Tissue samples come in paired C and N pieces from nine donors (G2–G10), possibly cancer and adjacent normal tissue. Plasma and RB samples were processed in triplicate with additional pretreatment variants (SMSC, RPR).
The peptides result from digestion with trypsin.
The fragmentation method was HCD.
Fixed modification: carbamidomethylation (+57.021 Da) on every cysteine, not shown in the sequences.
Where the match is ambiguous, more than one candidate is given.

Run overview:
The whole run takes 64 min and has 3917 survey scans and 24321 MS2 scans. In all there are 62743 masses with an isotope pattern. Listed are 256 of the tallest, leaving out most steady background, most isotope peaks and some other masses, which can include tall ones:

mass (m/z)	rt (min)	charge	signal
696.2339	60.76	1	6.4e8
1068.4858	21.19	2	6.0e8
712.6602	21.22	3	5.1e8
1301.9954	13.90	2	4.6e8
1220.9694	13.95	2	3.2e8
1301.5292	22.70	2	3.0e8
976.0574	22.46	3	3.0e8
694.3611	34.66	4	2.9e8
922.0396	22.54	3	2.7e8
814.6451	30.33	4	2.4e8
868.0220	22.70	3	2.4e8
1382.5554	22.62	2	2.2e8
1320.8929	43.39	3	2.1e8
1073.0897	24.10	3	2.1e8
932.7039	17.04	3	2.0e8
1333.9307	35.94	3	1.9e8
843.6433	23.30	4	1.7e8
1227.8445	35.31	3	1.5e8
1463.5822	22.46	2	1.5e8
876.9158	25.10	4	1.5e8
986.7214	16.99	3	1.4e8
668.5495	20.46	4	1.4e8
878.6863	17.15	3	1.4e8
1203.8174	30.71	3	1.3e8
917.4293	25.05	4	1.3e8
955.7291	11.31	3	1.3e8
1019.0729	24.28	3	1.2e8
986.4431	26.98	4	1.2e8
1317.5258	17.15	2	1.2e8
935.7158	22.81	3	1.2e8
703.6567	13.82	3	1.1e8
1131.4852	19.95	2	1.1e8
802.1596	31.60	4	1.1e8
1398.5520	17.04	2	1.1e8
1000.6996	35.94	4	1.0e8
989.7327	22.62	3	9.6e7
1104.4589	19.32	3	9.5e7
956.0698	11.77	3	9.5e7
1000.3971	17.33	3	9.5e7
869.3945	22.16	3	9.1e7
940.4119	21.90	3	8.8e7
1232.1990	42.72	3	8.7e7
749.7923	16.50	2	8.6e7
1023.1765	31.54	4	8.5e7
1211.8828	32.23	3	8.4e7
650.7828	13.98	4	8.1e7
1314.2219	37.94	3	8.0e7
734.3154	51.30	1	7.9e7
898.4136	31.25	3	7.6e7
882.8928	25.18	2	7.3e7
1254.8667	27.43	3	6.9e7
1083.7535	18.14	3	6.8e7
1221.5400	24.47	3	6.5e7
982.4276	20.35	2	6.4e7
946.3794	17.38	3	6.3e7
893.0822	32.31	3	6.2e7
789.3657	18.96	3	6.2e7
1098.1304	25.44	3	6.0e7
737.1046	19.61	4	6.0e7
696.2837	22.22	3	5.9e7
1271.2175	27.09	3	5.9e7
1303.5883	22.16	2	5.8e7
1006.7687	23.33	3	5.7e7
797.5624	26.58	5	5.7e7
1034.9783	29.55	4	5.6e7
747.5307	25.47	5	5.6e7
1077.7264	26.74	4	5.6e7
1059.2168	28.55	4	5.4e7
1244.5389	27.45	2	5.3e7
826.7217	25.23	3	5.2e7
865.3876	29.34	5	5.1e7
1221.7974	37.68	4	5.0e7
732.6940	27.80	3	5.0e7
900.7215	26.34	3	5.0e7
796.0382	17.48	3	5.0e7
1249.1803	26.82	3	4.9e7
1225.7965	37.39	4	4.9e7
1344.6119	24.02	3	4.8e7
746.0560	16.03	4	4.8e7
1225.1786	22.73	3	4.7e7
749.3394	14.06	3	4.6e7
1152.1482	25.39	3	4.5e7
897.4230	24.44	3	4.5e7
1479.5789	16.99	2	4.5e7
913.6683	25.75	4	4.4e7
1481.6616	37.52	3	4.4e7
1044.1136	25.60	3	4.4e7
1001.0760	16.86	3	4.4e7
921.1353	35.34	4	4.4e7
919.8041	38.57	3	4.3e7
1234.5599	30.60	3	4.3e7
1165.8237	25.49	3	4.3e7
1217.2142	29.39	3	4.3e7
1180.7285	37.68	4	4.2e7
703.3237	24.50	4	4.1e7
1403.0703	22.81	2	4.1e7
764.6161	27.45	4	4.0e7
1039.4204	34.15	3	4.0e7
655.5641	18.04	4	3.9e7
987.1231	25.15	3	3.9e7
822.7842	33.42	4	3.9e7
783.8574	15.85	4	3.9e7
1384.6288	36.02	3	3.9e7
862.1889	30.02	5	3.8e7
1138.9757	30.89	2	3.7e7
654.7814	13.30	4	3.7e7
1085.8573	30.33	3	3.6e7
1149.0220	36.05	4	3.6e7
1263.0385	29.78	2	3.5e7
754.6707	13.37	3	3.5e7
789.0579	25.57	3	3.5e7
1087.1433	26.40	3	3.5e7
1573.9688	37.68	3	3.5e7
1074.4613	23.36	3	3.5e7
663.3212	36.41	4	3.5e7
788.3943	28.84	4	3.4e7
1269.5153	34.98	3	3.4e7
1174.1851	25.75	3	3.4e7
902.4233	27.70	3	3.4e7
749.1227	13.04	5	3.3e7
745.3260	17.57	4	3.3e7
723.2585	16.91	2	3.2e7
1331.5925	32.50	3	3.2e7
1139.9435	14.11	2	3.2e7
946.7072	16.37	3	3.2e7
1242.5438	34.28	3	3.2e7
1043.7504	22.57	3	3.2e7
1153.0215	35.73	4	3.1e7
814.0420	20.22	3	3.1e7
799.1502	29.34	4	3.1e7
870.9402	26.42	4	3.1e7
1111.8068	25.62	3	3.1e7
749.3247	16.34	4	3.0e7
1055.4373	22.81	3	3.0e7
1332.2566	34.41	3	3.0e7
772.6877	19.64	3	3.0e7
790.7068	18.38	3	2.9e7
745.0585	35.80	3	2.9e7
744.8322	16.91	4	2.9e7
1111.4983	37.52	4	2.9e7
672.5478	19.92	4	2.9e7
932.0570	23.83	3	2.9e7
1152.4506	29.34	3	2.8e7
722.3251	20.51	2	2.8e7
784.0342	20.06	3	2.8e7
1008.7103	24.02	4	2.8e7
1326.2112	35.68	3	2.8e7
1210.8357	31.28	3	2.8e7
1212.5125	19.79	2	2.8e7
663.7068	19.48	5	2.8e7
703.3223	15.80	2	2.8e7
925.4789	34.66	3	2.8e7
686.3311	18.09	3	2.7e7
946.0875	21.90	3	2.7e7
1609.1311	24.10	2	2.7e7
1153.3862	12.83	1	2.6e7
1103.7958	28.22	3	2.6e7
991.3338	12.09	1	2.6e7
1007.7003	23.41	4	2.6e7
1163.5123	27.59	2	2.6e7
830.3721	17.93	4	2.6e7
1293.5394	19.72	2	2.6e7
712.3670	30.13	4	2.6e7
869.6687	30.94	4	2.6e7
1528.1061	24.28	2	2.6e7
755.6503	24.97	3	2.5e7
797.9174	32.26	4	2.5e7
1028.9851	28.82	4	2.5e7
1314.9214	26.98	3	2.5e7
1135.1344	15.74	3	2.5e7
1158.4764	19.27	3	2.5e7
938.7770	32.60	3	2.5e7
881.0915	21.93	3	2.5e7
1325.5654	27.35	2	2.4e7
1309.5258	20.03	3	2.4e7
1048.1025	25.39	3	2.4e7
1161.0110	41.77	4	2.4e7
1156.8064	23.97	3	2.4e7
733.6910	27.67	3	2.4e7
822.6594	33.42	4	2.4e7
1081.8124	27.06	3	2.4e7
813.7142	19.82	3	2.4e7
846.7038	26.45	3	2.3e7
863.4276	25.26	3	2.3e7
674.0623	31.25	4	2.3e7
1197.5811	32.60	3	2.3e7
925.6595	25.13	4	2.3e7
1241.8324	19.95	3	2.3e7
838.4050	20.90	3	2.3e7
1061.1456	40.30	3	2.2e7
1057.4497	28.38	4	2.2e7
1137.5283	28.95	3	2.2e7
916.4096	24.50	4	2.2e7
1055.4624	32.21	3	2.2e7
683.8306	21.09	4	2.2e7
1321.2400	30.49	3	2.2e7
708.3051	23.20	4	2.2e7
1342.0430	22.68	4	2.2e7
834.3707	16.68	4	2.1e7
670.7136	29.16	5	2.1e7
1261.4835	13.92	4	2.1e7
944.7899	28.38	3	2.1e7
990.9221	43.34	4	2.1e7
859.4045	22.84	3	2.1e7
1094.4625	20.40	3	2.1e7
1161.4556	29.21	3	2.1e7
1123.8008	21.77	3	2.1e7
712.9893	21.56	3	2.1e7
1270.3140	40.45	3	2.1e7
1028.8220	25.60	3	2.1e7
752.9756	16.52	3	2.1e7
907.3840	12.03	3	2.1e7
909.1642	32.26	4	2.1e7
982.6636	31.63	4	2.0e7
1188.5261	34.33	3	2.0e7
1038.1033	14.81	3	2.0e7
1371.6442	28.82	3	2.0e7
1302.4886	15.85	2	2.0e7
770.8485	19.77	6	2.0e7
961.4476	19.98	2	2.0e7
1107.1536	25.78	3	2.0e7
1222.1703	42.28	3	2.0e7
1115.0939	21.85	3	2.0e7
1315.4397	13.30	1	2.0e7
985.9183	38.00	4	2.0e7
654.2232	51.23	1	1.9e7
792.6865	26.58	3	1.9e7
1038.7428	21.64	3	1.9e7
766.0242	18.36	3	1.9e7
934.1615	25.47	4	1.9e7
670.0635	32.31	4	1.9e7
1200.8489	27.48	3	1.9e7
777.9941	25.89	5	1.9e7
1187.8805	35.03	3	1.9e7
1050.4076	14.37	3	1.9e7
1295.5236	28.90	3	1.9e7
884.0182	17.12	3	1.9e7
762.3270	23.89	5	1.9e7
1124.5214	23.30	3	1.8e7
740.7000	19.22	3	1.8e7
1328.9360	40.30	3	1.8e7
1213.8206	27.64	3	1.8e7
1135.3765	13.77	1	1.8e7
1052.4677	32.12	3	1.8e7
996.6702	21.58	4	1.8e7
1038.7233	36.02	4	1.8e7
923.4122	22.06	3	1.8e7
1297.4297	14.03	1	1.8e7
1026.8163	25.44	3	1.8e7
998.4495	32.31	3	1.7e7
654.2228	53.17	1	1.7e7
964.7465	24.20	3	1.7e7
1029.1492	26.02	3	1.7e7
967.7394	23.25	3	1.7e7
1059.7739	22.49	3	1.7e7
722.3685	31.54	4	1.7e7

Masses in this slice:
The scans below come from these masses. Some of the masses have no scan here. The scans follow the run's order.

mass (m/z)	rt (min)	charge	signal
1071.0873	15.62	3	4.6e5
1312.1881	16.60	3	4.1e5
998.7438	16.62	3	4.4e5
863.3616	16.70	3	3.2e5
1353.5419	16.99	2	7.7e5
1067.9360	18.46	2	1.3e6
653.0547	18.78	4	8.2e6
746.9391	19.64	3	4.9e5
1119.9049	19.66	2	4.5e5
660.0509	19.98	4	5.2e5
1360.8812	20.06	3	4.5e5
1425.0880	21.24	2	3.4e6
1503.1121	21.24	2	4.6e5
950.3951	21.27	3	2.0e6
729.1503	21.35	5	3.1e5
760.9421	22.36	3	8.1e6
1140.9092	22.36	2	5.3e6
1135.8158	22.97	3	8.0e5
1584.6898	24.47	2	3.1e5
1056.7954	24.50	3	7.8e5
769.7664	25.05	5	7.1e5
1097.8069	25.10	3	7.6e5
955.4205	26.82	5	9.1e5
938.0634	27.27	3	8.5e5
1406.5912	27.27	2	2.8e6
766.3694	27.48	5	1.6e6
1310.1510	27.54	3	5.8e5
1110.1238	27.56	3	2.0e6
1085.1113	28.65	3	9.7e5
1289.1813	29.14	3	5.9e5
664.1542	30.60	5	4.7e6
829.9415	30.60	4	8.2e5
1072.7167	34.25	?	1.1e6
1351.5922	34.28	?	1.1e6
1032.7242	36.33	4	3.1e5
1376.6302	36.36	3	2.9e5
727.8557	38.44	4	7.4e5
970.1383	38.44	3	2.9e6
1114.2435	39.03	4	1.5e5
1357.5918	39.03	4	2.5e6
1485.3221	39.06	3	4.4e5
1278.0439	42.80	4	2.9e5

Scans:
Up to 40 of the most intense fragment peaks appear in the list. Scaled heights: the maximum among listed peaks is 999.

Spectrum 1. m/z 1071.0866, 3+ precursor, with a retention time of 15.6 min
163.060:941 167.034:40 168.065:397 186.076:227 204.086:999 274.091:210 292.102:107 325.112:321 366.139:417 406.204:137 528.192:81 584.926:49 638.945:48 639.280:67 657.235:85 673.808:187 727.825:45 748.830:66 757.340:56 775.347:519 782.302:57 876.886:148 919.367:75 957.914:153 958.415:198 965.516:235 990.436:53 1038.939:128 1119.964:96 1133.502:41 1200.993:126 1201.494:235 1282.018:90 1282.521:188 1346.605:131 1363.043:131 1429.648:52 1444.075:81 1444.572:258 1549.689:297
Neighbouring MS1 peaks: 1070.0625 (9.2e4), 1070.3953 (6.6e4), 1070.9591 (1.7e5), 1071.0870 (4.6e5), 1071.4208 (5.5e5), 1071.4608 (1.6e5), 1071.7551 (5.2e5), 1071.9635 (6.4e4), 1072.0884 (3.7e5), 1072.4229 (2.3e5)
Annotated peaks: ox HexNAc-2H2O 168.065, ox HexNAc-H2O 186.076, ox HexNAc 204.086, ox HexHexNAc 366.139, y4 406.204, ox Hex2HexNAc 528.192, Y2^3 584.926, Y3^3 638.945, Y3^3 isotope 639.280, Y0^2 673.808, Y1^2 775.347, y7 782.302, Y2^2 876.886, y8 919.367, Y3^2 957.914, Y3^2 isotope 958.415, Y4^2 1038.939, Y5^2 1119.964, y10 1133.502, Y0 1346.605, Y1 1549.689
Leading candidate: NVTLHCTDGSSR carrying about 1865 Da of N-glycan of unsettled composition (prob. 90%)

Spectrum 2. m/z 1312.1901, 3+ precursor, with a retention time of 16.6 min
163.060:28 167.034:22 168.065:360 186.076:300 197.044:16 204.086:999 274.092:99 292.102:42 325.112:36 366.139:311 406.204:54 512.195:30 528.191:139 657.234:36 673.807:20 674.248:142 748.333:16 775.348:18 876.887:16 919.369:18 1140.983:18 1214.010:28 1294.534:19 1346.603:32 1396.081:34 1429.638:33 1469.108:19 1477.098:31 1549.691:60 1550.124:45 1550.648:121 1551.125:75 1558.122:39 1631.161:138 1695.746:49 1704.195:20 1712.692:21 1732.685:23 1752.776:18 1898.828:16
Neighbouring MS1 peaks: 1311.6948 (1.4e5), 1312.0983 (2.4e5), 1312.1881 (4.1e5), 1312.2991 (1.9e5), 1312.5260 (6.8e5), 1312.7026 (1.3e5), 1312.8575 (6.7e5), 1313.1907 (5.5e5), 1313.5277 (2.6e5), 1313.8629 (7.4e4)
Annotated peaks: none
Leading candidate: none found

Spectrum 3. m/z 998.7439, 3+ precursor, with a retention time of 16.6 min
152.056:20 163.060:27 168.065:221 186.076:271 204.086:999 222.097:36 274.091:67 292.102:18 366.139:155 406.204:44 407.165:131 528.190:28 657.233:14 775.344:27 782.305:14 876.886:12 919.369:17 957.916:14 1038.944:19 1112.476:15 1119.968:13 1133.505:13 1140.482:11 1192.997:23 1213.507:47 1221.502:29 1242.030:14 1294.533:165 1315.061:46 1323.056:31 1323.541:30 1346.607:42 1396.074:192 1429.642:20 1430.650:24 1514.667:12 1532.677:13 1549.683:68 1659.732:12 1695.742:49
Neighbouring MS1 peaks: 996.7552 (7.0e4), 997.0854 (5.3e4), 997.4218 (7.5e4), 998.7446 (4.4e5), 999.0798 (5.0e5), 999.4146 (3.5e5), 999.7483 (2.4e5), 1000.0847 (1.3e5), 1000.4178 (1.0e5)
Annotated peaks: ox HexNAc-2H2O 168.065, ox HexNAc-H2O 186.076, ox HexNAc 204.086, ox HexHexNAc 366.139, y4 406.204, ox Hex2HexNAc 528.190, Y1^2 775.344, y7 782.305, Y2^2 876.886, y8 919.369, Y3^2 957.916, Y4^2 1038.944, Y5^2 1119.968, y10 1133.505, Y0 1346.607, Y1 1549.683, Y1+Fuc 1695.742
Leading candidate: NVTLHCTDGSSR plus an N-glycan near 1648 Da; its composition is open (prob. 90%)

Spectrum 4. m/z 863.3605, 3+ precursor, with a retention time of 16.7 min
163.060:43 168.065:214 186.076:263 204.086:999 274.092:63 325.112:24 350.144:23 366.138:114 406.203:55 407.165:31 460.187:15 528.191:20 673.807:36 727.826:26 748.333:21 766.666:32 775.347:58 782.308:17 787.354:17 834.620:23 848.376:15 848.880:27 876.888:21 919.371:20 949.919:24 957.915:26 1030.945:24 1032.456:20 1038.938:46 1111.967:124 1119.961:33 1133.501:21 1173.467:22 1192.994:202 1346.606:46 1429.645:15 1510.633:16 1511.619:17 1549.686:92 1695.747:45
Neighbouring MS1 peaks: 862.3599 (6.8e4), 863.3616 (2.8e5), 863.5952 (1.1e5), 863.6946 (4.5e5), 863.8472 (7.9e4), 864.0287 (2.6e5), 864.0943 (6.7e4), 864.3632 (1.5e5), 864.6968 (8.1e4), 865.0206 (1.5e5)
Annotated peaks: ox HexNAc-2H2O 168.065, ox HexNAc-H2O 186.076, ox HexNAc 204.086, ox HexHexNAc 366.138, y4 406.203, y8^2 460.187, ox Hex2HexNAc 528.191, Y0^2 673.807, Y1^2 775.347, y7 782.308, Y1+Fuc^2 848.376, Y1+Fuc^2 isotope 848.880, Y2^2 876.888, y8 919.371, Y2+Fuc^2 949.919, Y3^2 957.915, y9 1032.456, Y4^2 1038.938, Y5^2 1119.961, y10 1133.501, Y0 1346.606, Y1 1549.686, Y1+Fuc 1695.747
Leading candidate: N[Glycan:HexNAc3Hex3Fuc1]VTLHCTDGSSR (prob. 90%)

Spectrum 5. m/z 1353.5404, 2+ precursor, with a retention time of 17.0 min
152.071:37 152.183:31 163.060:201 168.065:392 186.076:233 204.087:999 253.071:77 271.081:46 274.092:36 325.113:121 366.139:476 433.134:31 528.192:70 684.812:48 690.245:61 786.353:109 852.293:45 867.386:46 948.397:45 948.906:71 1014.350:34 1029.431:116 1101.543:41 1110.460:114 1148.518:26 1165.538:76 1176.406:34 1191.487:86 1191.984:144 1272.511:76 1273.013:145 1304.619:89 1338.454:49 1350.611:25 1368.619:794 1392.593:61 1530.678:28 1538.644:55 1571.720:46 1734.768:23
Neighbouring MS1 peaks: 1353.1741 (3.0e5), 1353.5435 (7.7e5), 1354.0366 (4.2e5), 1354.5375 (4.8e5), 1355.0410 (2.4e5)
Annotated peaks: none
Leading candidate: unknown

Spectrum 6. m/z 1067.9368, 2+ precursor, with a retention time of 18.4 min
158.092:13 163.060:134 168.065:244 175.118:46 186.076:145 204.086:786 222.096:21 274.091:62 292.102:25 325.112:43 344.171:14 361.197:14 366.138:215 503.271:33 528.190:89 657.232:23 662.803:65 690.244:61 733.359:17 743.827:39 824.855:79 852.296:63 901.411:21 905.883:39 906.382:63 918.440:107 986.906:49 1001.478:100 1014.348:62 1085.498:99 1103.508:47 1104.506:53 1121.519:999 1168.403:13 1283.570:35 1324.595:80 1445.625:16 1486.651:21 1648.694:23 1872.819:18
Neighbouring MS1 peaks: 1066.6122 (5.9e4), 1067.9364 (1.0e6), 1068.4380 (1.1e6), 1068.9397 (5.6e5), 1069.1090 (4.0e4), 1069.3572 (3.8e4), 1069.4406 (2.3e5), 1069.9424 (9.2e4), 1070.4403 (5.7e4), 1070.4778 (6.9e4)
Annotated peaks: a2 158.092, ox HexNAc-2H2O 168.065, y1 175.118, ox HexNAc-H2O 186.076, ox HexNAc 204.086, y2-NH3 344.171, y2 361.197, ox HexHexNAc 366.138, y4 503.271, ox Hex2HexNAc 528.190, Y2^2 662.803, y6 733.359, Y3^2 743.827, Y4^2 824.855, Y5^2 905.883, Y5^2 isotope 906.382, Y0 918.440, Y1 1121.519, Y2 1324.595, Y3 1486.651, Y4 1648.694
Leading candidate: NATEAAWR carrying about 1216 Da of N-glycan of unsettled composition (prob. 90%)

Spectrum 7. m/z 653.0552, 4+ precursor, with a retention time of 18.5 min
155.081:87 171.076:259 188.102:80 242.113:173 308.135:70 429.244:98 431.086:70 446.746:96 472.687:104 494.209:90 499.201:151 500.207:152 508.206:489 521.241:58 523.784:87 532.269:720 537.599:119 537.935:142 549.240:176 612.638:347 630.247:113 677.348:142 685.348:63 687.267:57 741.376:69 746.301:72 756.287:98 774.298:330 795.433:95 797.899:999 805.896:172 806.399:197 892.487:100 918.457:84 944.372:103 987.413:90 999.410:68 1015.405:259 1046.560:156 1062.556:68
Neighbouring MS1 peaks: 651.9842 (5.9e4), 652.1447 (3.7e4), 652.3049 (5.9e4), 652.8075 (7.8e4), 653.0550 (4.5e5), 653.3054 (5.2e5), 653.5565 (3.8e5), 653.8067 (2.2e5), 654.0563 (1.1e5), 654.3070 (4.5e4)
Annotated peaks: none
Leading candidate: unidentified

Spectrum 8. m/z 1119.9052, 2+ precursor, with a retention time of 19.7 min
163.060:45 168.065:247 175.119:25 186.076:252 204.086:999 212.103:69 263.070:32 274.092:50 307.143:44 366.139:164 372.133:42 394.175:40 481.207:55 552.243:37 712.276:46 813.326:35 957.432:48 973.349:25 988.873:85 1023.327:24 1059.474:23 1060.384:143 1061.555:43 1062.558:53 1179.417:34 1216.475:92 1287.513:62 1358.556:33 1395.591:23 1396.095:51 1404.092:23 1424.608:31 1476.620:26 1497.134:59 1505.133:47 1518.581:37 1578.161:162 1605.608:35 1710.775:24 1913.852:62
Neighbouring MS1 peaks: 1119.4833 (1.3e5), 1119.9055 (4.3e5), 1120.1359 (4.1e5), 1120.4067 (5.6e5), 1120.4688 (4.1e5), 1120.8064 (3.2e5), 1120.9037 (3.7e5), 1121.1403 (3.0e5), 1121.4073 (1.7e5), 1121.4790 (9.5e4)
Annotated peaks: b2 263.070, y2 307.143, internal PNC 372.133, y3 394.175, y4 481.207, y5 552.243, y6 712.276, y7 813.326, y8 973.349, y18^2 988.873, b9 1023.327, y9 1060.384, b11 1179.417, y11 1216.475, y12 1287.513, y13 1358.556, y14 1518.581, y15 1605.608
Leading candidate: M[Oxidation]DPNCSCAAGVSCTCASSCK (prob. 99%)

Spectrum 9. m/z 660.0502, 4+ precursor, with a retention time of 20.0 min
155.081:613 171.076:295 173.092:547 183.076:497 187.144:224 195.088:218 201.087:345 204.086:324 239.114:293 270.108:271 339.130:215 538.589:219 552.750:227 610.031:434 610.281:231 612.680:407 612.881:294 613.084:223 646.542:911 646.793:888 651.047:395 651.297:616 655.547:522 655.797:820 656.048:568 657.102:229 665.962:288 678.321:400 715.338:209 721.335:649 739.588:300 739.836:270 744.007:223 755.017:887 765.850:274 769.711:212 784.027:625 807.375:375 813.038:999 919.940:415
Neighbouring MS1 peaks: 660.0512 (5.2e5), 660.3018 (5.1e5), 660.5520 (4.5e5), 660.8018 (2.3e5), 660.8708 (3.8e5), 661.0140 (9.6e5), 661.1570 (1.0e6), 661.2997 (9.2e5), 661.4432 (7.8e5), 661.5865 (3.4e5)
Annotated peaks: internal PG 155.081, a2 173.092, b2-H2O 183.076, internal GH 195.088, b2 201.087, internal HT 239.114, b3-H2O 270.108, y14^3 538.589, y23^4 610.031, y23^4 isotope 610.281, precursor-H2O^4 655.547, precursor-NH3^4 655.797, precursor-NH3^4 isotope 656.048, y19^3 678.321, y12^2 715.338, y20^3 721.335, y21^3 755.017, y22^3 784.027, y14^2 807.375, y23^3 813.038, y17^2 919.940
Leading candidate: EASSTEGHPGAPSPQHTDQTEAFQK (prob. 90%)

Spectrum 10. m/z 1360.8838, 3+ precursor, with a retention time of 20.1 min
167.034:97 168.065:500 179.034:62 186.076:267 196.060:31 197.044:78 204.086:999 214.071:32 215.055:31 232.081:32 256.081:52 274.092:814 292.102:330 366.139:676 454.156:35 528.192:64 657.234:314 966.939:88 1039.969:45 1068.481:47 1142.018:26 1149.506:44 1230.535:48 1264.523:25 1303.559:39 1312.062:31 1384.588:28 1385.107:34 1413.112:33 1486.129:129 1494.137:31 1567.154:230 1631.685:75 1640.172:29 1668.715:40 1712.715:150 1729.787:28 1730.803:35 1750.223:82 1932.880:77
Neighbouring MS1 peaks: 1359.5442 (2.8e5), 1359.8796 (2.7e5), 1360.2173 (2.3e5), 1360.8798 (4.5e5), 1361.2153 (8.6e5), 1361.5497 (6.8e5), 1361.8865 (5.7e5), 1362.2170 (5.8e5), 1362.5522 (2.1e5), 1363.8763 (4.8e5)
Annotated peaks: none
Leading candidate: no reliable match

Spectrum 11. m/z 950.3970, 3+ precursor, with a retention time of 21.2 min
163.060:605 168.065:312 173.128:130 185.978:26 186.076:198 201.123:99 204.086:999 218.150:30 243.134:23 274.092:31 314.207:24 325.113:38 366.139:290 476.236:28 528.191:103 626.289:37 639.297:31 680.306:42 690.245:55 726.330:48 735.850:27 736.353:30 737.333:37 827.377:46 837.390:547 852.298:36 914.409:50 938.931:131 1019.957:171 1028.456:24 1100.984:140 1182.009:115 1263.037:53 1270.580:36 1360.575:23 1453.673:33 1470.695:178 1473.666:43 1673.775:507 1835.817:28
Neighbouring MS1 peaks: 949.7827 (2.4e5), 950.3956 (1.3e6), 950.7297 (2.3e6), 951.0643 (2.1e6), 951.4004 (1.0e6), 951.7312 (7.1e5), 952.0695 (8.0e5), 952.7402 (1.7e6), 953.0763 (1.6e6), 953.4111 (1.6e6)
Annotated peaks: ox HexNAc-2H2O 168.065, a2 173.128, ox HexNAc-H2O 186.076, b2 201.123, ox HexNAc 204.086, y2 218.150, internal LE 243.134, b3 314.207, ox HexHexNAc 366.139, y4 476.236, ox Hex2HexNAc 528.191, Y2^3 626.289, y5 639.297, Y3^3 680.306, y6 726.330, Y0^2 735.850, Y0^2 isotope 736.353, y7 827.377, Y1^2 837.390, y8 914.409, Y2^2 938.931, Y3^2 1019.957, y9 1028.456, Y4^2 1100.984, Y5^2 1182.009, y11 1270.580, Y0 1470.695, Y1 1673.775
Leading candidate: TVLEN[Glycan:HexNAc2Hex6]STSYEEAK (prob. 90%)

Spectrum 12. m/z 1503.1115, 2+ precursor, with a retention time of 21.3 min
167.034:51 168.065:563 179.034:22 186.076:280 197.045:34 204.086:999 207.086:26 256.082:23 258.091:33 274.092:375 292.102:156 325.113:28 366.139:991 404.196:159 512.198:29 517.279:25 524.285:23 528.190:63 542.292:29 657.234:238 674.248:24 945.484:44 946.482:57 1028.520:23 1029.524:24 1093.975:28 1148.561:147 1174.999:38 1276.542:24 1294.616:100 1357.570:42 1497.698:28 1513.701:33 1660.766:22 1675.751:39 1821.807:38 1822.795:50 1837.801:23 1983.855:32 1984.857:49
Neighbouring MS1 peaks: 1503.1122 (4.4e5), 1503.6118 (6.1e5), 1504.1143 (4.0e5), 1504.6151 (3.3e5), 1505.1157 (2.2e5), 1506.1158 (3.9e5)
Annotated peaks: ox HexNAc-2H2O 168.065, ox HexNAc-H2O 186.076, ox HexNAc 204.086, internal PC 258.091, ox NeuAc-H2O 274.092, ox NeuAc 292.102, ox HexHexNAc 366.139, y3 404.196, ox HexHexNAcFuc 512.198, y4 517.279, b6-H2O 524.285, ox Hex2HexNAc 528.190, b6 542.292, ox HexHexNAcNeuAc 657.234, Y0 945.484, Y1 1148.561, Y1+Fuc 1294.616, Y2+Fuc 1497.698, Y3 1513.701, Y4 1675.751, Y5 1837.801
Leading candidate: GGN[Glycan:HexNAc4Hex5Fuc1NeuAc1]VTLPCK (prob. 90%)

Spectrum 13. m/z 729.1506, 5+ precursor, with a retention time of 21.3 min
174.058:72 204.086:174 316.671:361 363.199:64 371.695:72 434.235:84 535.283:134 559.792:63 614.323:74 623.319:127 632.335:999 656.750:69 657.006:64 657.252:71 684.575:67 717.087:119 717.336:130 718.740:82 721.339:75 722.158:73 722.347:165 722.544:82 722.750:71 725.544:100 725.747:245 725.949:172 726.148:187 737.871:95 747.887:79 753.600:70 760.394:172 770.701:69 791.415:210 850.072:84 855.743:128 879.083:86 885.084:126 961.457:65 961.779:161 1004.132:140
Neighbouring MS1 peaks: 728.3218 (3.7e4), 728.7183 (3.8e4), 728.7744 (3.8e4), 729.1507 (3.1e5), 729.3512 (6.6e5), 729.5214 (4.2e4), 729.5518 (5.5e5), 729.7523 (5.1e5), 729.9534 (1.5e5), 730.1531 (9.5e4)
Annotated peaks: y6^2 316.671, y3 363.199, y7-H2O^2 371.695, y4 434.235, y5 535.283, y6-H2O 614.323, b12^2 623.319, y6 632.335, precursor-H2O^5 725.544, precursor-NH3^5 725.747, precursor-NH3^5 isotope 725.949, precursor-NH3^5 2nd isotope 726.148, b14^2 737.871, y7 760.394, b21^3 770.701, b7 791.415, b24^3 855.743, b27^3 961.457, b28^3 1004.132
Leading candidate: TTRPTPHPTGAQTQTTFTTHM[Oxidation]PSASTEQPTATSR (prob. 65%) or TTRPTPHPTGAQTQTTFTTHMP[Oxidation]SASTEQPTATSR (prob. 20%)

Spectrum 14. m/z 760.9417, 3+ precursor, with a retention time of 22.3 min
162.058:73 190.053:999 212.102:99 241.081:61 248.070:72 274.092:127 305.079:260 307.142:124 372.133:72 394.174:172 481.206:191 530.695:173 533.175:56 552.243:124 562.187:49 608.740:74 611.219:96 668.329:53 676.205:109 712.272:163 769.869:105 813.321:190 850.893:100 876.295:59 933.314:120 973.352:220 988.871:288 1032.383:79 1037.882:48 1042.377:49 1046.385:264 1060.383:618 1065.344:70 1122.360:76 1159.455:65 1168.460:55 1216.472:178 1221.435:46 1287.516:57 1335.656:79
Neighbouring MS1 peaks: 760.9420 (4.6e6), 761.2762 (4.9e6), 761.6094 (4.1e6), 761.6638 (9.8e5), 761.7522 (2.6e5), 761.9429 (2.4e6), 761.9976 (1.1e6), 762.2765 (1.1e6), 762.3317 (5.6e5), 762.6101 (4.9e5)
Against scan 8, the neutral mass is about 42.01 Da heavier. Recurring here: scan 8's y5, y6, y7, y8, y9, y11, y12 and y18^2. Shifted by that mass: scan 8's b2 to 305.079, b9 to 1065.344, b11 to 1221.435.
Annotated peaks: a1 162.058, b1 190.053, internal PN 212.102, b2-CH4SO 241.081, internal CS 248.070, b2 305.079, y2 307.142, internal PNC 372.133, y3 394.174, y4 481.206, y9^2 530.695, y5 552.243, y11^2 608.740, b5 676.205, y6 712.272, y7 813.321, y8 973.352, y18^2 988.871, y9-H2O 1042.377, y19^2 1046.385, y9 1060.383, b9 1065.344, b10 1122.360, y10 1159.455, y11 1216.472, b11 1221.435, y12 1287.516
Leading candidate: [Acetyl]-M[Oxidation]DPNCSCAAGVSCTCASSCK (prob. 99%)

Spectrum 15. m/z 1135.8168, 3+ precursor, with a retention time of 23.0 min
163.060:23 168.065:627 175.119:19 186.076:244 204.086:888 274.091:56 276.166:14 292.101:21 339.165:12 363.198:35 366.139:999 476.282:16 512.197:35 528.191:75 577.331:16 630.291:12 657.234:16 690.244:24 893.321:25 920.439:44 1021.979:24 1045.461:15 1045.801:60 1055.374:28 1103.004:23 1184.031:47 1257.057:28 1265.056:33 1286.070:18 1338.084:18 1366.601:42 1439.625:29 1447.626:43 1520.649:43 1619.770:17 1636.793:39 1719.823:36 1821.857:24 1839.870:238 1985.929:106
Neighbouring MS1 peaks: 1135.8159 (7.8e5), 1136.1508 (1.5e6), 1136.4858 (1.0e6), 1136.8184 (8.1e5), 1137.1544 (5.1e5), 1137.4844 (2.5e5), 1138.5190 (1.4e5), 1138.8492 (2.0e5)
Annotated peaks: ox HexNAc-2H2O 168.065, y1 175.119, ox HexNAc-H2O 186.076, ox HexNAc 204.086, y2 276.166, b3-H2O 339.165, y3 363.198, ox HexHexNAc 366.139, y4 476.282, ox HexHexNAcFuc 512.197, ox Hex2HexNAc 528.191, y5 577.331, b5 630.291, Y1^2 920.439, Y2^2 1021.979, Y3^2 1103.004, Y4^2 1184.031, Y5^2 1265.056, Y0 1636.793, Y1 1839.870, Y1+Fuc 1985.929
Leading candidate: EVQCLSTNQTLSTR carrying about 1769 Da of N-glycan of unsettled composition (prob. 90%)

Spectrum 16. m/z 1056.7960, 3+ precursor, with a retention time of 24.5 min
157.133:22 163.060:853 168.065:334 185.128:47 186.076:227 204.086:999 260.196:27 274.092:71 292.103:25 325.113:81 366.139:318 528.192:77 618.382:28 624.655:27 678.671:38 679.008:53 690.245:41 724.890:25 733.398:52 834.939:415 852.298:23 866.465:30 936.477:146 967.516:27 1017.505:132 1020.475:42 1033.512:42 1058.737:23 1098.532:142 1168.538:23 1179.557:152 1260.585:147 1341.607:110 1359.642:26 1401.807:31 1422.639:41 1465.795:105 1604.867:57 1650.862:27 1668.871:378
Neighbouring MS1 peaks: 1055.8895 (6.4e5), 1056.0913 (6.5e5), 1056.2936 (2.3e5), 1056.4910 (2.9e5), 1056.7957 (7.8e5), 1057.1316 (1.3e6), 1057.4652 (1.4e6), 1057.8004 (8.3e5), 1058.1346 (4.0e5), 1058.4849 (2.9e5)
Annotated peaks: a2 157.133, ox HexNAc-2H2O 168.065, b2 185.128, ox HexNAc-H2O 186.076, ox HexNAc 204.086, y2 260.196, ox HexHexNAc 366.139, ox Hex2HexNAc 528.192, y6 618.382, Y2^3 624.655, Y3^3 678.671, Y3^3 isotope 679.008, Y0^2 733.398, Y1^2 834.939, y8 866.465, Y2^2 936.477, y9 967.516, Y3^2 1017.505, Y4^2 1098.532, Y5^2 1179.557, Y0 1465.795, Y1 1668.871
Leading candidate: LAVTNTTM[Oxidation]TGTVLK with an N-glycan of about 1703 Da, composition not settled (prob. 90%)

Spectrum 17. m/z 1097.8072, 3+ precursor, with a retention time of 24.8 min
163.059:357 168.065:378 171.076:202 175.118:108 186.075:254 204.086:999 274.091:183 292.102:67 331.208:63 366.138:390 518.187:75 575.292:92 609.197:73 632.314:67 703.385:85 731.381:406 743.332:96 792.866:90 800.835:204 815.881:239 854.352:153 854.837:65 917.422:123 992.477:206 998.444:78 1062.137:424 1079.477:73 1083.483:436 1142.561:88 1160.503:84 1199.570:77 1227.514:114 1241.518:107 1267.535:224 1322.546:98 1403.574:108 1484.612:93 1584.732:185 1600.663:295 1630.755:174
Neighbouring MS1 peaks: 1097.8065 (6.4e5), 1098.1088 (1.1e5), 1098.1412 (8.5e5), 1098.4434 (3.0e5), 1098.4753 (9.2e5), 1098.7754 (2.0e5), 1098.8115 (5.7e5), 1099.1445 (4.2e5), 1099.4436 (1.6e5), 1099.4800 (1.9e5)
Annotated peaks: y1 175.118, y3 331.208, b6 575.292, b7 632.314, a8 703.385, b8 731.381, b17^2 792.866, b12 1142.561, b13 1199.570, b17 1584.732
Leading candidate: GPP[Oxidation]GHLGVP[Oxidation]GP[Oxidation]QGP[Oxidation]SGQP[Oxidation]GYCDP[Oxidation]SSCSAYGVR (prob. 20%) or GP[Oxidation]PGHLGVP[Oxidation]GP[Oxidation]QGP[Oxidation]SGQP[Oxidation]GYCDP[Oxidation]SSCSAYGVR (prob. 15%)

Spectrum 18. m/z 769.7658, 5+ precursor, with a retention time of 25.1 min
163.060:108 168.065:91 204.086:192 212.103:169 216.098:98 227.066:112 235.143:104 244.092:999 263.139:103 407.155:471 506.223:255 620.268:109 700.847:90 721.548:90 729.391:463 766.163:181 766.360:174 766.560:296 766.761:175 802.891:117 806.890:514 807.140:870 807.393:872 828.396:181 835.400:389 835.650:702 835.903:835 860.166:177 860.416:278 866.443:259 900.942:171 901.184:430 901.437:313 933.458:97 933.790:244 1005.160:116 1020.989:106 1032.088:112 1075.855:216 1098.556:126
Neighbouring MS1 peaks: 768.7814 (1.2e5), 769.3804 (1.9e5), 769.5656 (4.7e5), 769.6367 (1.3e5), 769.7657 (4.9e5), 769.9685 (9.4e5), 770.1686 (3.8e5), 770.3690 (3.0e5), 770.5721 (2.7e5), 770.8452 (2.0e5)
Annotated peaks: a2 216.098, b2-NH3 227.066, b2 244.092, b3 407.155, b4 506.223, b5 620.268, y6 729.391, precursor-H2O^5 766.163, precursor-NH3^5 766.360, precursor-NH3^5 isotope 766.560, precursor-NH3^5 2nd isotope 766.761, y21^3 828.396, y7 866.443, y24^3 933.458, y24^3 isotope 933.790, y26^3 1005.160, y17^2 1020.989, y28^3 1075.855
Leading candidate: DQYVNPN[Deamidated]SQTTLGQEKPSEQEM[Oxidation]SEIKHPETINR (prob. 45%) or DQYVNPNSQTTLGQEKPSEQEM[Oxidation]SEIKHPETINR with an M+1 precursor (prob. 20%) or DQYVNPNSQ[Deamidated]TTLGQEKPSEQEM[Oxidation]SEIKHPETINR (prob. 5%) or DQYVNPNSQTTLGQ[Deamidated]EKPSEQEM[Oxidation]SEIKHPETINR (prob. 5%)

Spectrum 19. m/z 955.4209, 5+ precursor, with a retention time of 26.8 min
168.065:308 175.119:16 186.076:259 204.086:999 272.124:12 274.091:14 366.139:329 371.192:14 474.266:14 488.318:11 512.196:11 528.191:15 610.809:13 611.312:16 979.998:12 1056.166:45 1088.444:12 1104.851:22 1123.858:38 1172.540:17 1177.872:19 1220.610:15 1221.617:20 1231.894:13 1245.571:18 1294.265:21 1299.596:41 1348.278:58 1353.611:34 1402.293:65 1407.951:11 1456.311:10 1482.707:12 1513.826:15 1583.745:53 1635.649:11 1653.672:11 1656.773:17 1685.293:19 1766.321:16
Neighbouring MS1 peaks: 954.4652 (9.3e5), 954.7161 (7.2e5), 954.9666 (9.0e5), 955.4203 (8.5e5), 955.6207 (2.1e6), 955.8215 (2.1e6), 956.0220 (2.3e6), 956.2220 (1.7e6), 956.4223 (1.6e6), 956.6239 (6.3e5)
Annotated peaks: none
Leading candidate: unidentified

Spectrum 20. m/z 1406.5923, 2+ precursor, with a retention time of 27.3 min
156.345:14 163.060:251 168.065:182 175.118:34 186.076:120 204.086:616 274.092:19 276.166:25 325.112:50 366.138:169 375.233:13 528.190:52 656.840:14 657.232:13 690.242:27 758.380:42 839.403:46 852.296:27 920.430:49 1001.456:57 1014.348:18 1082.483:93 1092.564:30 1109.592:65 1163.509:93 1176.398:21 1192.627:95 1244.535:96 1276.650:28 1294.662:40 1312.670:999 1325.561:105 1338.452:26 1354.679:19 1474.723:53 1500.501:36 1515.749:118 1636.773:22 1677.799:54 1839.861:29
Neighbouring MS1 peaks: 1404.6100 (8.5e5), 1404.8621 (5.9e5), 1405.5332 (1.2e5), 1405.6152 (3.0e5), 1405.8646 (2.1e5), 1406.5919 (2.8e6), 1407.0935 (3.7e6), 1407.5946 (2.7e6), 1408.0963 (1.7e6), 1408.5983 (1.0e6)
Annotated peaks: ox HexNAc-2H2O 168.065, y1 175.118, ox HexNAc-H2O 186.076, ox HexNAc 204.086, y2 276.166, ox HexHexNAc 366.138, y3 375.233, ox Hex2HexNAc 528.190, Y1^2 656.840, Y2^2 758.380, Y3^2 839.403, Y4^2 920.430, Y5^2 1001.456, Y0 1109.592, Y1 1312.670, Y2 1515.749, Y3 1677.799, Y4 1839.861
Leading candidate: GSLSYLN[Glycan:HexNAc2Hex8]VTR (prob. 90%)

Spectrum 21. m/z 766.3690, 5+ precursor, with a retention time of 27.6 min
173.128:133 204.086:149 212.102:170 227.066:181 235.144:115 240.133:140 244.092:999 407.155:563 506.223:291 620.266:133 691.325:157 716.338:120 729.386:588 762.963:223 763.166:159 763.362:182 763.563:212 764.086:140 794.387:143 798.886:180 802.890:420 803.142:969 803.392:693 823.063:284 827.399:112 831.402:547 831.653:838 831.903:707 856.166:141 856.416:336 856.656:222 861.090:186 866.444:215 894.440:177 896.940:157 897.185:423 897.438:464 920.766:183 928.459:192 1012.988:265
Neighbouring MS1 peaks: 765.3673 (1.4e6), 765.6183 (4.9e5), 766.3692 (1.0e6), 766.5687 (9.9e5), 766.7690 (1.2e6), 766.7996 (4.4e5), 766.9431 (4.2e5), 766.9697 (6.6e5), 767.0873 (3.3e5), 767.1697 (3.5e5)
Annotated peaks: b2-NH3 227.066, b2 244.092, b3 407.155, b4 506.223, b5 620.266, y6 729.386, precursor-NH3^5 762.963, precursor-NH3^5 isotope 763.166, precursor-NH3^5 2nd isotope 763.362, precursor-NH3^5 3rd isotope 763.563, y21^3 823.063, y14^2 856.416, y7 866.444, y23^3 894.440, y17^2 1012.988
Leading candidate: DQYVNPNSQTTLGQEKPSEQEMSEIKHPETINR (prob. 90%)

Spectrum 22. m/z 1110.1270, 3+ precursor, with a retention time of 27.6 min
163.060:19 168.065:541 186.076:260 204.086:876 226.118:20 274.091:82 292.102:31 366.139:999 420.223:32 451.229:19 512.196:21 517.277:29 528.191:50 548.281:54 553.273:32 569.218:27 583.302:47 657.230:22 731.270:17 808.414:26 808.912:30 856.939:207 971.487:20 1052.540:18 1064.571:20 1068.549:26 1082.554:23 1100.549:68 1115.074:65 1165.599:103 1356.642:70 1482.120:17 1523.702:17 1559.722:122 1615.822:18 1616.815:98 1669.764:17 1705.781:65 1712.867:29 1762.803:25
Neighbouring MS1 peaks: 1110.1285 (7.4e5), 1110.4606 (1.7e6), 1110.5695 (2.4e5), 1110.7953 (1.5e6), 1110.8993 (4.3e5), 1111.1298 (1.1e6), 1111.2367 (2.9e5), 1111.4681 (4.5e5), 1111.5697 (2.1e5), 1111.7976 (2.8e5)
Annotated peaks: none
Leading candidate: no reliable match

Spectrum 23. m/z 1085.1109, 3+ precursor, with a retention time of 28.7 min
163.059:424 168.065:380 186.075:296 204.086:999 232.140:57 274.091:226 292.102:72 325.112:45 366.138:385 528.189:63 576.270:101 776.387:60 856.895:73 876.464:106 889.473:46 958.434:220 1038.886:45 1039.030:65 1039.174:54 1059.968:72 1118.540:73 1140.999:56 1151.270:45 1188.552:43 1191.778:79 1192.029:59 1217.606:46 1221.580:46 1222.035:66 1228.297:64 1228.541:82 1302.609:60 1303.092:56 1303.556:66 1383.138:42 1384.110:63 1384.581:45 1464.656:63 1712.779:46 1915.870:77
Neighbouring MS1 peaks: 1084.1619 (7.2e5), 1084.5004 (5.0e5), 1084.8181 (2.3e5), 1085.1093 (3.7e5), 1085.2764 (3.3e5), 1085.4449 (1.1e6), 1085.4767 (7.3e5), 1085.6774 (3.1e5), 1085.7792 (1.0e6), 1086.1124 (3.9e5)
Annotated peaks: ox HexNAc-2H2O 168.065, ox HexNAc-H2O 186.075, ox HexNAc 204.086, y2 232.140, ox HexHexNAc 366.138, ox Hex2HexNAc 528.189, y5 576.270, y7 776.387, Y0^2 856.895, y8 889.473, Y1^2 958.434, Y2^2 1059.968, y10 1118.540, Y3^2 1140.999, y11 1217.606, Y4^2 1222.035, Y0 1712.779, Y1 1915.870
Leading candidate: NM[Oxidation]SFVNDLTVTQDGR, glycosylated (about 1541 Da of glycan, composition uncertain) (prob. 90%)

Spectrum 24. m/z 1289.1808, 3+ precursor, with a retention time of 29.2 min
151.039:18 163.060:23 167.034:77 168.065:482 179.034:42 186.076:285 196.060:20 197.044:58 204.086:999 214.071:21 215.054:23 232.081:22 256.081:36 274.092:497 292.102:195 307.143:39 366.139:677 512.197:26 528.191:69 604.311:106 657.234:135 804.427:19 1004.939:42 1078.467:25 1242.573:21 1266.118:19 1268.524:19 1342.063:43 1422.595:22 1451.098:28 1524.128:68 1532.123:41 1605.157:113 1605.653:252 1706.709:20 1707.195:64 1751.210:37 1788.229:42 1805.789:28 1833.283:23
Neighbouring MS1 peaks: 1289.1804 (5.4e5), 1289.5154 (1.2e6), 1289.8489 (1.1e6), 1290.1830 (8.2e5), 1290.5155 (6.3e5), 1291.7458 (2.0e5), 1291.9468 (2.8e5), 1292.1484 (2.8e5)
Annotated peaks: ox HexNAc-2H2O 168.065, ox HexNAc-H2O 186.076, ox HexNAc 204.086, ox NeuAc-H2O 274.092, ox NeuAc 292.102, y2 307.143, ox HexHexNAc 366.139, ox HexHexNAcFuc 512.197, ox Hex2HexNAc 528.191, y5 604.311, ox HexHexNAcNeuAc 657.234, y7 804.427, Y1^2 1004.939, Y4^2 1268.524, Y0 1805.789
Leading candidate: WNDSPCNQSLPSICK with an N-glycan of composition HexNAc4Hex5Fuc1NeuAc1 (+2059.735 Da); the site is not settled (prob. 90%)

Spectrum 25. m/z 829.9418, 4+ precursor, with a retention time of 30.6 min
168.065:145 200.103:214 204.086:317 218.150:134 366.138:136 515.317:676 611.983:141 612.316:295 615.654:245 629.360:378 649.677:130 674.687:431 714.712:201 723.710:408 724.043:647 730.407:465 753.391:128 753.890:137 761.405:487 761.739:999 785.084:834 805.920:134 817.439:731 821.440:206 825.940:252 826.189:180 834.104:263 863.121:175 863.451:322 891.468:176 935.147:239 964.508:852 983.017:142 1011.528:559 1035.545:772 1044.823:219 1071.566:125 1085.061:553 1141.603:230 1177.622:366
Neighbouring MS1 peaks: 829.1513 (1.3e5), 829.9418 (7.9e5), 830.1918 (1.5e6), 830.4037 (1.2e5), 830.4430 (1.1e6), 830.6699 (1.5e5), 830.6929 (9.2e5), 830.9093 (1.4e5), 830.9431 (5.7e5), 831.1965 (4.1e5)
Annotated peaks: y2 218.150, y5 515.317, y6 629.360, b19^3 674.687, b20^3 723.710, b20^3 isotope 724.043, y7 730.407, b21^3 761.405, b21^3 isotope 761.739, b22^3 785.084, y8 817.439, y16-NH3^2 825.940, b23^3 834.104, b24^3 863.121, b24^3 isotope 863.451, y9 964.508, b18^2 983.017, b19^2 1011.528, y10 1035.545, b20^2 1085.061, b21^2 1141.603
Leading candidate: KTGQKQLHYVGHSQGTTIGFIAFSTNPSLAK (prob. 90%)

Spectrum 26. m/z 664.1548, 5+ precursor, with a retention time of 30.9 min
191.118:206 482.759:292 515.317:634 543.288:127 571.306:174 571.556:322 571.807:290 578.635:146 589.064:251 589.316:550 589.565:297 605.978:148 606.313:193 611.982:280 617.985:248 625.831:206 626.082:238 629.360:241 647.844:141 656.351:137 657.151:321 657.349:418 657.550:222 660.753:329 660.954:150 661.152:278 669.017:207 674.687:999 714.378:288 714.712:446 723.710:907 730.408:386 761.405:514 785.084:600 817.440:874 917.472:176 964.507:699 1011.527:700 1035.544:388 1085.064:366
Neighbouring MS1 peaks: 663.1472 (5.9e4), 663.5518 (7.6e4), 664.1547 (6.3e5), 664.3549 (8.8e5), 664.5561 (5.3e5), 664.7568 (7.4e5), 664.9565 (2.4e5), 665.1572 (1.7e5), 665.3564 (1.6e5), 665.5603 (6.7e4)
Same neutral mass as scan 25, at another charge and at about the same time. Shared peaks include scan 25's b21^3, b22^3, y5, y6, y7, y8, y9 and y10.
Annotated peaks: y9^2 482.759, y5 515.317, b17^3 617.985, y6 629.360, precursor-NH3^5 660.753, precursor-NH3^5 isotope 660.954, precursor-NH3^5 2nd isotope 661.152, b19^3 674.687, b20^3 723.710, y7 730.408, b21^3 761.405, b22^3 785.084, y8 817.440, b17-H2O^2 917.472, y9 964.507, b19^2 1011.527, y10 1035.544, b20^2 1085.064
Leading candidate: KTGQKQLHYVGHSQGTTIGFIAFSTNPSLAK (prob. 90%)

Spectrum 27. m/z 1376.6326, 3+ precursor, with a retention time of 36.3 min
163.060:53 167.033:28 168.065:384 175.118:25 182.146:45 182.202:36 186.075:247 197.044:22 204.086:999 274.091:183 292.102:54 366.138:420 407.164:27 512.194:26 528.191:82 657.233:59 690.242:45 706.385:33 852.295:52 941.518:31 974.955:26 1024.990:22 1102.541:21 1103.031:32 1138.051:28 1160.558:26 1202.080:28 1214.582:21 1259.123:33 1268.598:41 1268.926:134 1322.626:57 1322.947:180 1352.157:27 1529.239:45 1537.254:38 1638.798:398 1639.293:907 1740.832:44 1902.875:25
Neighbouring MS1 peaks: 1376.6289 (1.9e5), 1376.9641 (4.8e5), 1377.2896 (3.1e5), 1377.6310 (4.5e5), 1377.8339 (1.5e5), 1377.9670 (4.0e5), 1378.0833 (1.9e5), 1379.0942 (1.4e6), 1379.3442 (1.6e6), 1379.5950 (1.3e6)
Annotated peaks: ox HexNAc-2H2O 168.065, y1 175.118, ox HexNAc-H2O 186.075, ox HexNAc 204.086, ox HexHexNAc 366.138, ox Hex2HexNAc 528.191, y6 706.385, y17^2 974.955, y20^2 1102.541, y21^2 1138.051, Y2^3 1160.558, y22^2 1202.080, Y3^3 1214.582, Y4^3 1268.598, Y4^3 isotope 1268.926, Y0^2 1537.254, Y1^2 1638.798, Y1^2 isotope 1639.293
Leading candidate: VNGTWLQAGVVSWGEGCAQPNRPGIYTR, glycosylated (about 1054 Da of glycan, composition uncertain) (prob. 90%)

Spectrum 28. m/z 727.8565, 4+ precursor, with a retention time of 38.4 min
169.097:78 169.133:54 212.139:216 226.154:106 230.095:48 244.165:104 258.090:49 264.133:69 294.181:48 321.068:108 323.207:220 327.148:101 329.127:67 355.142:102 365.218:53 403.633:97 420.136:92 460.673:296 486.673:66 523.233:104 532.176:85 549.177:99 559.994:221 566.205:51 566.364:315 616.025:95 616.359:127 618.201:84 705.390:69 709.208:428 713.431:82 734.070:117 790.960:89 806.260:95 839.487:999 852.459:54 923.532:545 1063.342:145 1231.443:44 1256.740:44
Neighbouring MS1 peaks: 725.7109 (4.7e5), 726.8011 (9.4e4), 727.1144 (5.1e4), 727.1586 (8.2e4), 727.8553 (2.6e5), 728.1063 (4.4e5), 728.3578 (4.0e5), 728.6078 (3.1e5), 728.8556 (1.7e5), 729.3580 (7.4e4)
Annotated peaks: internal PA 169.097, y2-H2O 226.154, internal CP-CO 230.095, y2 244.165, internal CP 258.090, internal PPV 294.181, b2 321.068, internal PPK 323.207, internal CPA 329.127, internal CPP 355.142, internal APPV 365.218, b3 420.136, internal PPCPA 523.233, b4 549.177, y16^3 559.994, y5 566.364, y18^3 616.025, y18^3 isotope 616.359, b5 709.208, y6 713.431, y21^3 734.070, y15^2 790.960, b6 806.260, y16^2 839.487, y18^2 923.532, b8 1063.342, b10 1231.443, y11 1256.740
Leading candidate: CCVECPPCPAPPVAGPSVFLFPPKPK (prob. 90%)

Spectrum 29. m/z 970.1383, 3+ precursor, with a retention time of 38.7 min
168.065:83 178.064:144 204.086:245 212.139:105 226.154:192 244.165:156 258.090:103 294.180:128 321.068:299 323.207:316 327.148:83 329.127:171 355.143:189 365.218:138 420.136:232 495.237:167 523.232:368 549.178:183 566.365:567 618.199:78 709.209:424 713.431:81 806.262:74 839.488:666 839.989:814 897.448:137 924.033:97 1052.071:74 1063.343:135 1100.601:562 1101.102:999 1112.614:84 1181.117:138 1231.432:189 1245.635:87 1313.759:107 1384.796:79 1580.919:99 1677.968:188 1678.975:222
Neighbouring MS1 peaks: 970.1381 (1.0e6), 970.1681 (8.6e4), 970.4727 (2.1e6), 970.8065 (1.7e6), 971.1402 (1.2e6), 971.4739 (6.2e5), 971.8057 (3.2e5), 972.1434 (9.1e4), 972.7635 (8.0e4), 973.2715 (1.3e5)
Same neutral mass as scan 28, in a different charge state and at about the same time. Recurring here: that scan's b5, b6, b8, b10, y2, y5, y6 and y16^2.
Annotated peaks: y2-H2O 226.154, y2 244.165, internal CP 258.090, internal PPV 294.180, b2 321.068, internal PPK 323.207, internal CPA 329.127, internal CPP 355.143, internal APPV 365.218, b3 420.136, internal PPCPA 523.232, b4 549.178, y5 566.365, b5 709.209, y6 713.431, b6 806.262, y16^2 839.488, y16^2 isotope 839.989, y20^2 1052.071, b8 1063.343, y21^2 1100.601, y21^2 isotope 1101.102, b10 1231.432, y12 1313.759, y13 1384.796, y15 1580.919, y16 1677.968, y16 isotope 1678.975
Leading candidate: CCVECPPCPAPPVAGPSVFLFPPKPK (prob. 99%)

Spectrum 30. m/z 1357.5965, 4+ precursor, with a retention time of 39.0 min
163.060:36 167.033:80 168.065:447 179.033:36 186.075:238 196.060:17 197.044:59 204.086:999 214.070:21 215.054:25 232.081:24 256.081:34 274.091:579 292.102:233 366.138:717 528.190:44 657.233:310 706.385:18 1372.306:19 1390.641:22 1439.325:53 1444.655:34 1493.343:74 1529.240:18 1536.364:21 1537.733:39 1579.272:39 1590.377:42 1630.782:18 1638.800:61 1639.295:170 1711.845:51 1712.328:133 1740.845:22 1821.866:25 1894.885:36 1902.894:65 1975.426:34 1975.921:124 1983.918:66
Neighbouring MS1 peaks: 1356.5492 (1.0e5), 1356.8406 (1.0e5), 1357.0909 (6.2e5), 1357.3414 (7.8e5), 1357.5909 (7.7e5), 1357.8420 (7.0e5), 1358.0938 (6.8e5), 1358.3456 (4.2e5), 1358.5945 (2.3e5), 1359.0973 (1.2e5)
Annotated peaks: none
Leading candidate: none found

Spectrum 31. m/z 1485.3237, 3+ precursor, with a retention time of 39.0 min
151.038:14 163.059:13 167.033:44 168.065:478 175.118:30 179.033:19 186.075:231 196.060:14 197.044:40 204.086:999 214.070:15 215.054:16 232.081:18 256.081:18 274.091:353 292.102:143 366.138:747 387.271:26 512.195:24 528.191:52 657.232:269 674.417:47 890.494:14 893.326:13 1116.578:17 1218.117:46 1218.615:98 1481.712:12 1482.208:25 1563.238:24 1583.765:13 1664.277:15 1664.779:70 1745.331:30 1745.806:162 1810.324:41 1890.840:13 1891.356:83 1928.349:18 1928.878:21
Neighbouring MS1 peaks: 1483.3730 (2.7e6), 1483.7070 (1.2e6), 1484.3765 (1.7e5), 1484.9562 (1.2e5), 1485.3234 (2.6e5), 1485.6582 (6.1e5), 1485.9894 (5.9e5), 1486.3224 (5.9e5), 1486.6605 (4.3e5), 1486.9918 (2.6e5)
Annotated peaks: ox HexNAc-2H2O 168.065, y1 175.118, ox HexNAc-H2O 186.075, ox HexNAc 204.086, ox NeuAc-H2O 274.091, ox NeuAc 292.102, ox HexHexNAc 366.138, y3 387.271, ox HexHexNAcFuc 512.195, ox Hex2HexNAc 528.191, ox HexHexNAcNeuAc 657.232, y6 674.417, y8 890.494, Y0^2 1116.578, Y1^2 1218.117, Y1^2 isotope 1218.615, Y4^2 1481.712, Y4^2 isotope 1482.208
Leading candidate: LDAPTNLQFVN[Glycan:HexNAc4Hex6Fuc1NeuAc1]ETDSTVLVR (prob. 90%)

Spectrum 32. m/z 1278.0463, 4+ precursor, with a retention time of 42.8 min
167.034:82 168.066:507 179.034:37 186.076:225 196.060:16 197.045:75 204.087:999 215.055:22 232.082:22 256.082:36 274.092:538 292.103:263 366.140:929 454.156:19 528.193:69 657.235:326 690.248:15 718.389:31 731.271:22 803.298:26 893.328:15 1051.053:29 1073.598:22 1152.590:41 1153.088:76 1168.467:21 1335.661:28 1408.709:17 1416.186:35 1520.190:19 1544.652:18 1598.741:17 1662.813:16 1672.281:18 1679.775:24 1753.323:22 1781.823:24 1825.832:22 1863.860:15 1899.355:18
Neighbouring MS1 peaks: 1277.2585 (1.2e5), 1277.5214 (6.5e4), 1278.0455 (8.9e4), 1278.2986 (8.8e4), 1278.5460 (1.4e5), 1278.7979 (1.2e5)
Annotated peaks: none
Leading candidate: unknown

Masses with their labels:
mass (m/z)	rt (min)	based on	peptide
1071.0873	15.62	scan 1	NVTLHCTDGSSR, glycosylated (about 1865 Da of glycan, composition uncertain)
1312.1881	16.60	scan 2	unknown
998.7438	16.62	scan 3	NVTLHCTDGSSR carrying about 1648 Da of N-glycan of unsettled composition
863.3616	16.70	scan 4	N[Glycan:HexNAc3Hex3Fuc1]VTLHCTDGSSR
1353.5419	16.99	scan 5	unknown
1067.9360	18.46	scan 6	NATEAAWR with an N-glycan of about 1216 Da, composition not settled
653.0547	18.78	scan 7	unknown
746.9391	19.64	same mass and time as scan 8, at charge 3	M[Oxidation]DPNCSCAAGVSCTCASSCK
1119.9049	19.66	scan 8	M[Oxidation]DPNCSCAAGVSCTCASSCK
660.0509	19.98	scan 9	EASSTEGHPGAPSPQHTDQTEAFQK
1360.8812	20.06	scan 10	unknown
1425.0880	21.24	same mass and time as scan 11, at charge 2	TVLEN[Glycan:HexNAc2Hex6]STSYEEAK
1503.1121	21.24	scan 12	GGN[Glycan:HexNAc4Hex5Fuc1NeuAc1]VTLPCK
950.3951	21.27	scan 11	TVLEN[Glycan:HexNAc2Hex6]STSYEEAK
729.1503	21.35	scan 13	TTRPTPHPTGAQTQTTFTTHM[Oxidation]PSASTEQPTATSR (site uncertain)
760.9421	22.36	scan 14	[Acetyl]-M[Oxidation]DPNCSCAAGVSCTCASSCK
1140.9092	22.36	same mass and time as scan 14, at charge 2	[Acetyl]-M[Oxidation]DPNCSCAAGVSCTCASSCK
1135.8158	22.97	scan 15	EVQCLSTNQTLSTR with an N-glycan of about 1769 Da, composition not settled
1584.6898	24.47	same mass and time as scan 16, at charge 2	LAVTNTTM[Oxidation]TGTVLK with an N-glycan of about 1703 Da, composition not settled
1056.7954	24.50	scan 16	LAVTNTTM[Oxidation]TGTVLK, glycosylated (about 1703 Da of glycan, composition uncertain)
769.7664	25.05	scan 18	DQYVNPN[Deamidated]SQTTLGQEKPSEQEM[Oxidation]SEIKHPETINR (only a guess)
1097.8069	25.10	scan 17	GPP[Oxidation]GHLGVP[Oxidation]GP[Oxidation]QGP[Oxidation]SGQP[Oxidation]GYCDP[Oxidation]SSCSAYGVR (only a guess)
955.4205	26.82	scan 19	unknown
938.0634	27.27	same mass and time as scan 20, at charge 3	GSLSYLN[Glycan:HexNAc2Hex8]VTR
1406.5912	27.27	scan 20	GSLSYLN[Glycan:HexNAc2Hex8]VTR
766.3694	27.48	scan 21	DQYVNPNSQTTLGQEKPSEQEMSEIKHPETINR
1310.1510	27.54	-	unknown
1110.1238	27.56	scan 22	unknown
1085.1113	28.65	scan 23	NM[Oxidation]SFVNDLTVTQDGR plus an N-glycan near 1541 Da; its composition is open
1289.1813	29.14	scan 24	WNDSPCNQSLPSICK + an N-glycan of composition HexNAc4Hex5Fuc1NeuAc1 (+2059.735 Da) (site open)
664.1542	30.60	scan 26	KTGQKQLHYVGHSQGTTIGFIAFSTNPSLAK
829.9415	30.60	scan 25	KTGQKQLHYVGHSQGTTIGFIAFSTNPSLAK
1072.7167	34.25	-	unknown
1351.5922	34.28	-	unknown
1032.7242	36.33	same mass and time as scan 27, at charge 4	VNGTWLQAGVVSWGEGCAQPNRPGIYTR carrying about 1054 Da of N-glycan of unsettled composition
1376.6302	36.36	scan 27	VNGTWLQAGVVSWGEGCAQPNRPGIYTR with an N-glycan of about 1054 Da, composition not settled
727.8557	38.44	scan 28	CCVECPPCPAPPVAGPSVFLFPPKPK
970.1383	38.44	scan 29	CCVECPPCPAPPVAGPSVFLFPPKPK
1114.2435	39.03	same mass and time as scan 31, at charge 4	LDAPTNLQFVN[Glycan:HexNAc4Hex6Fuc1NeuAc1]ETDSTVLVR
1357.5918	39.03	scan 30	unknown
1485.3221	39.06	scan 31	LDAPTNLQFVN[Glycan:HexNAc4Hex6Fuc1NeuAc1]ETDSTVLVR
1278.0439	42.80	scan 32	unknown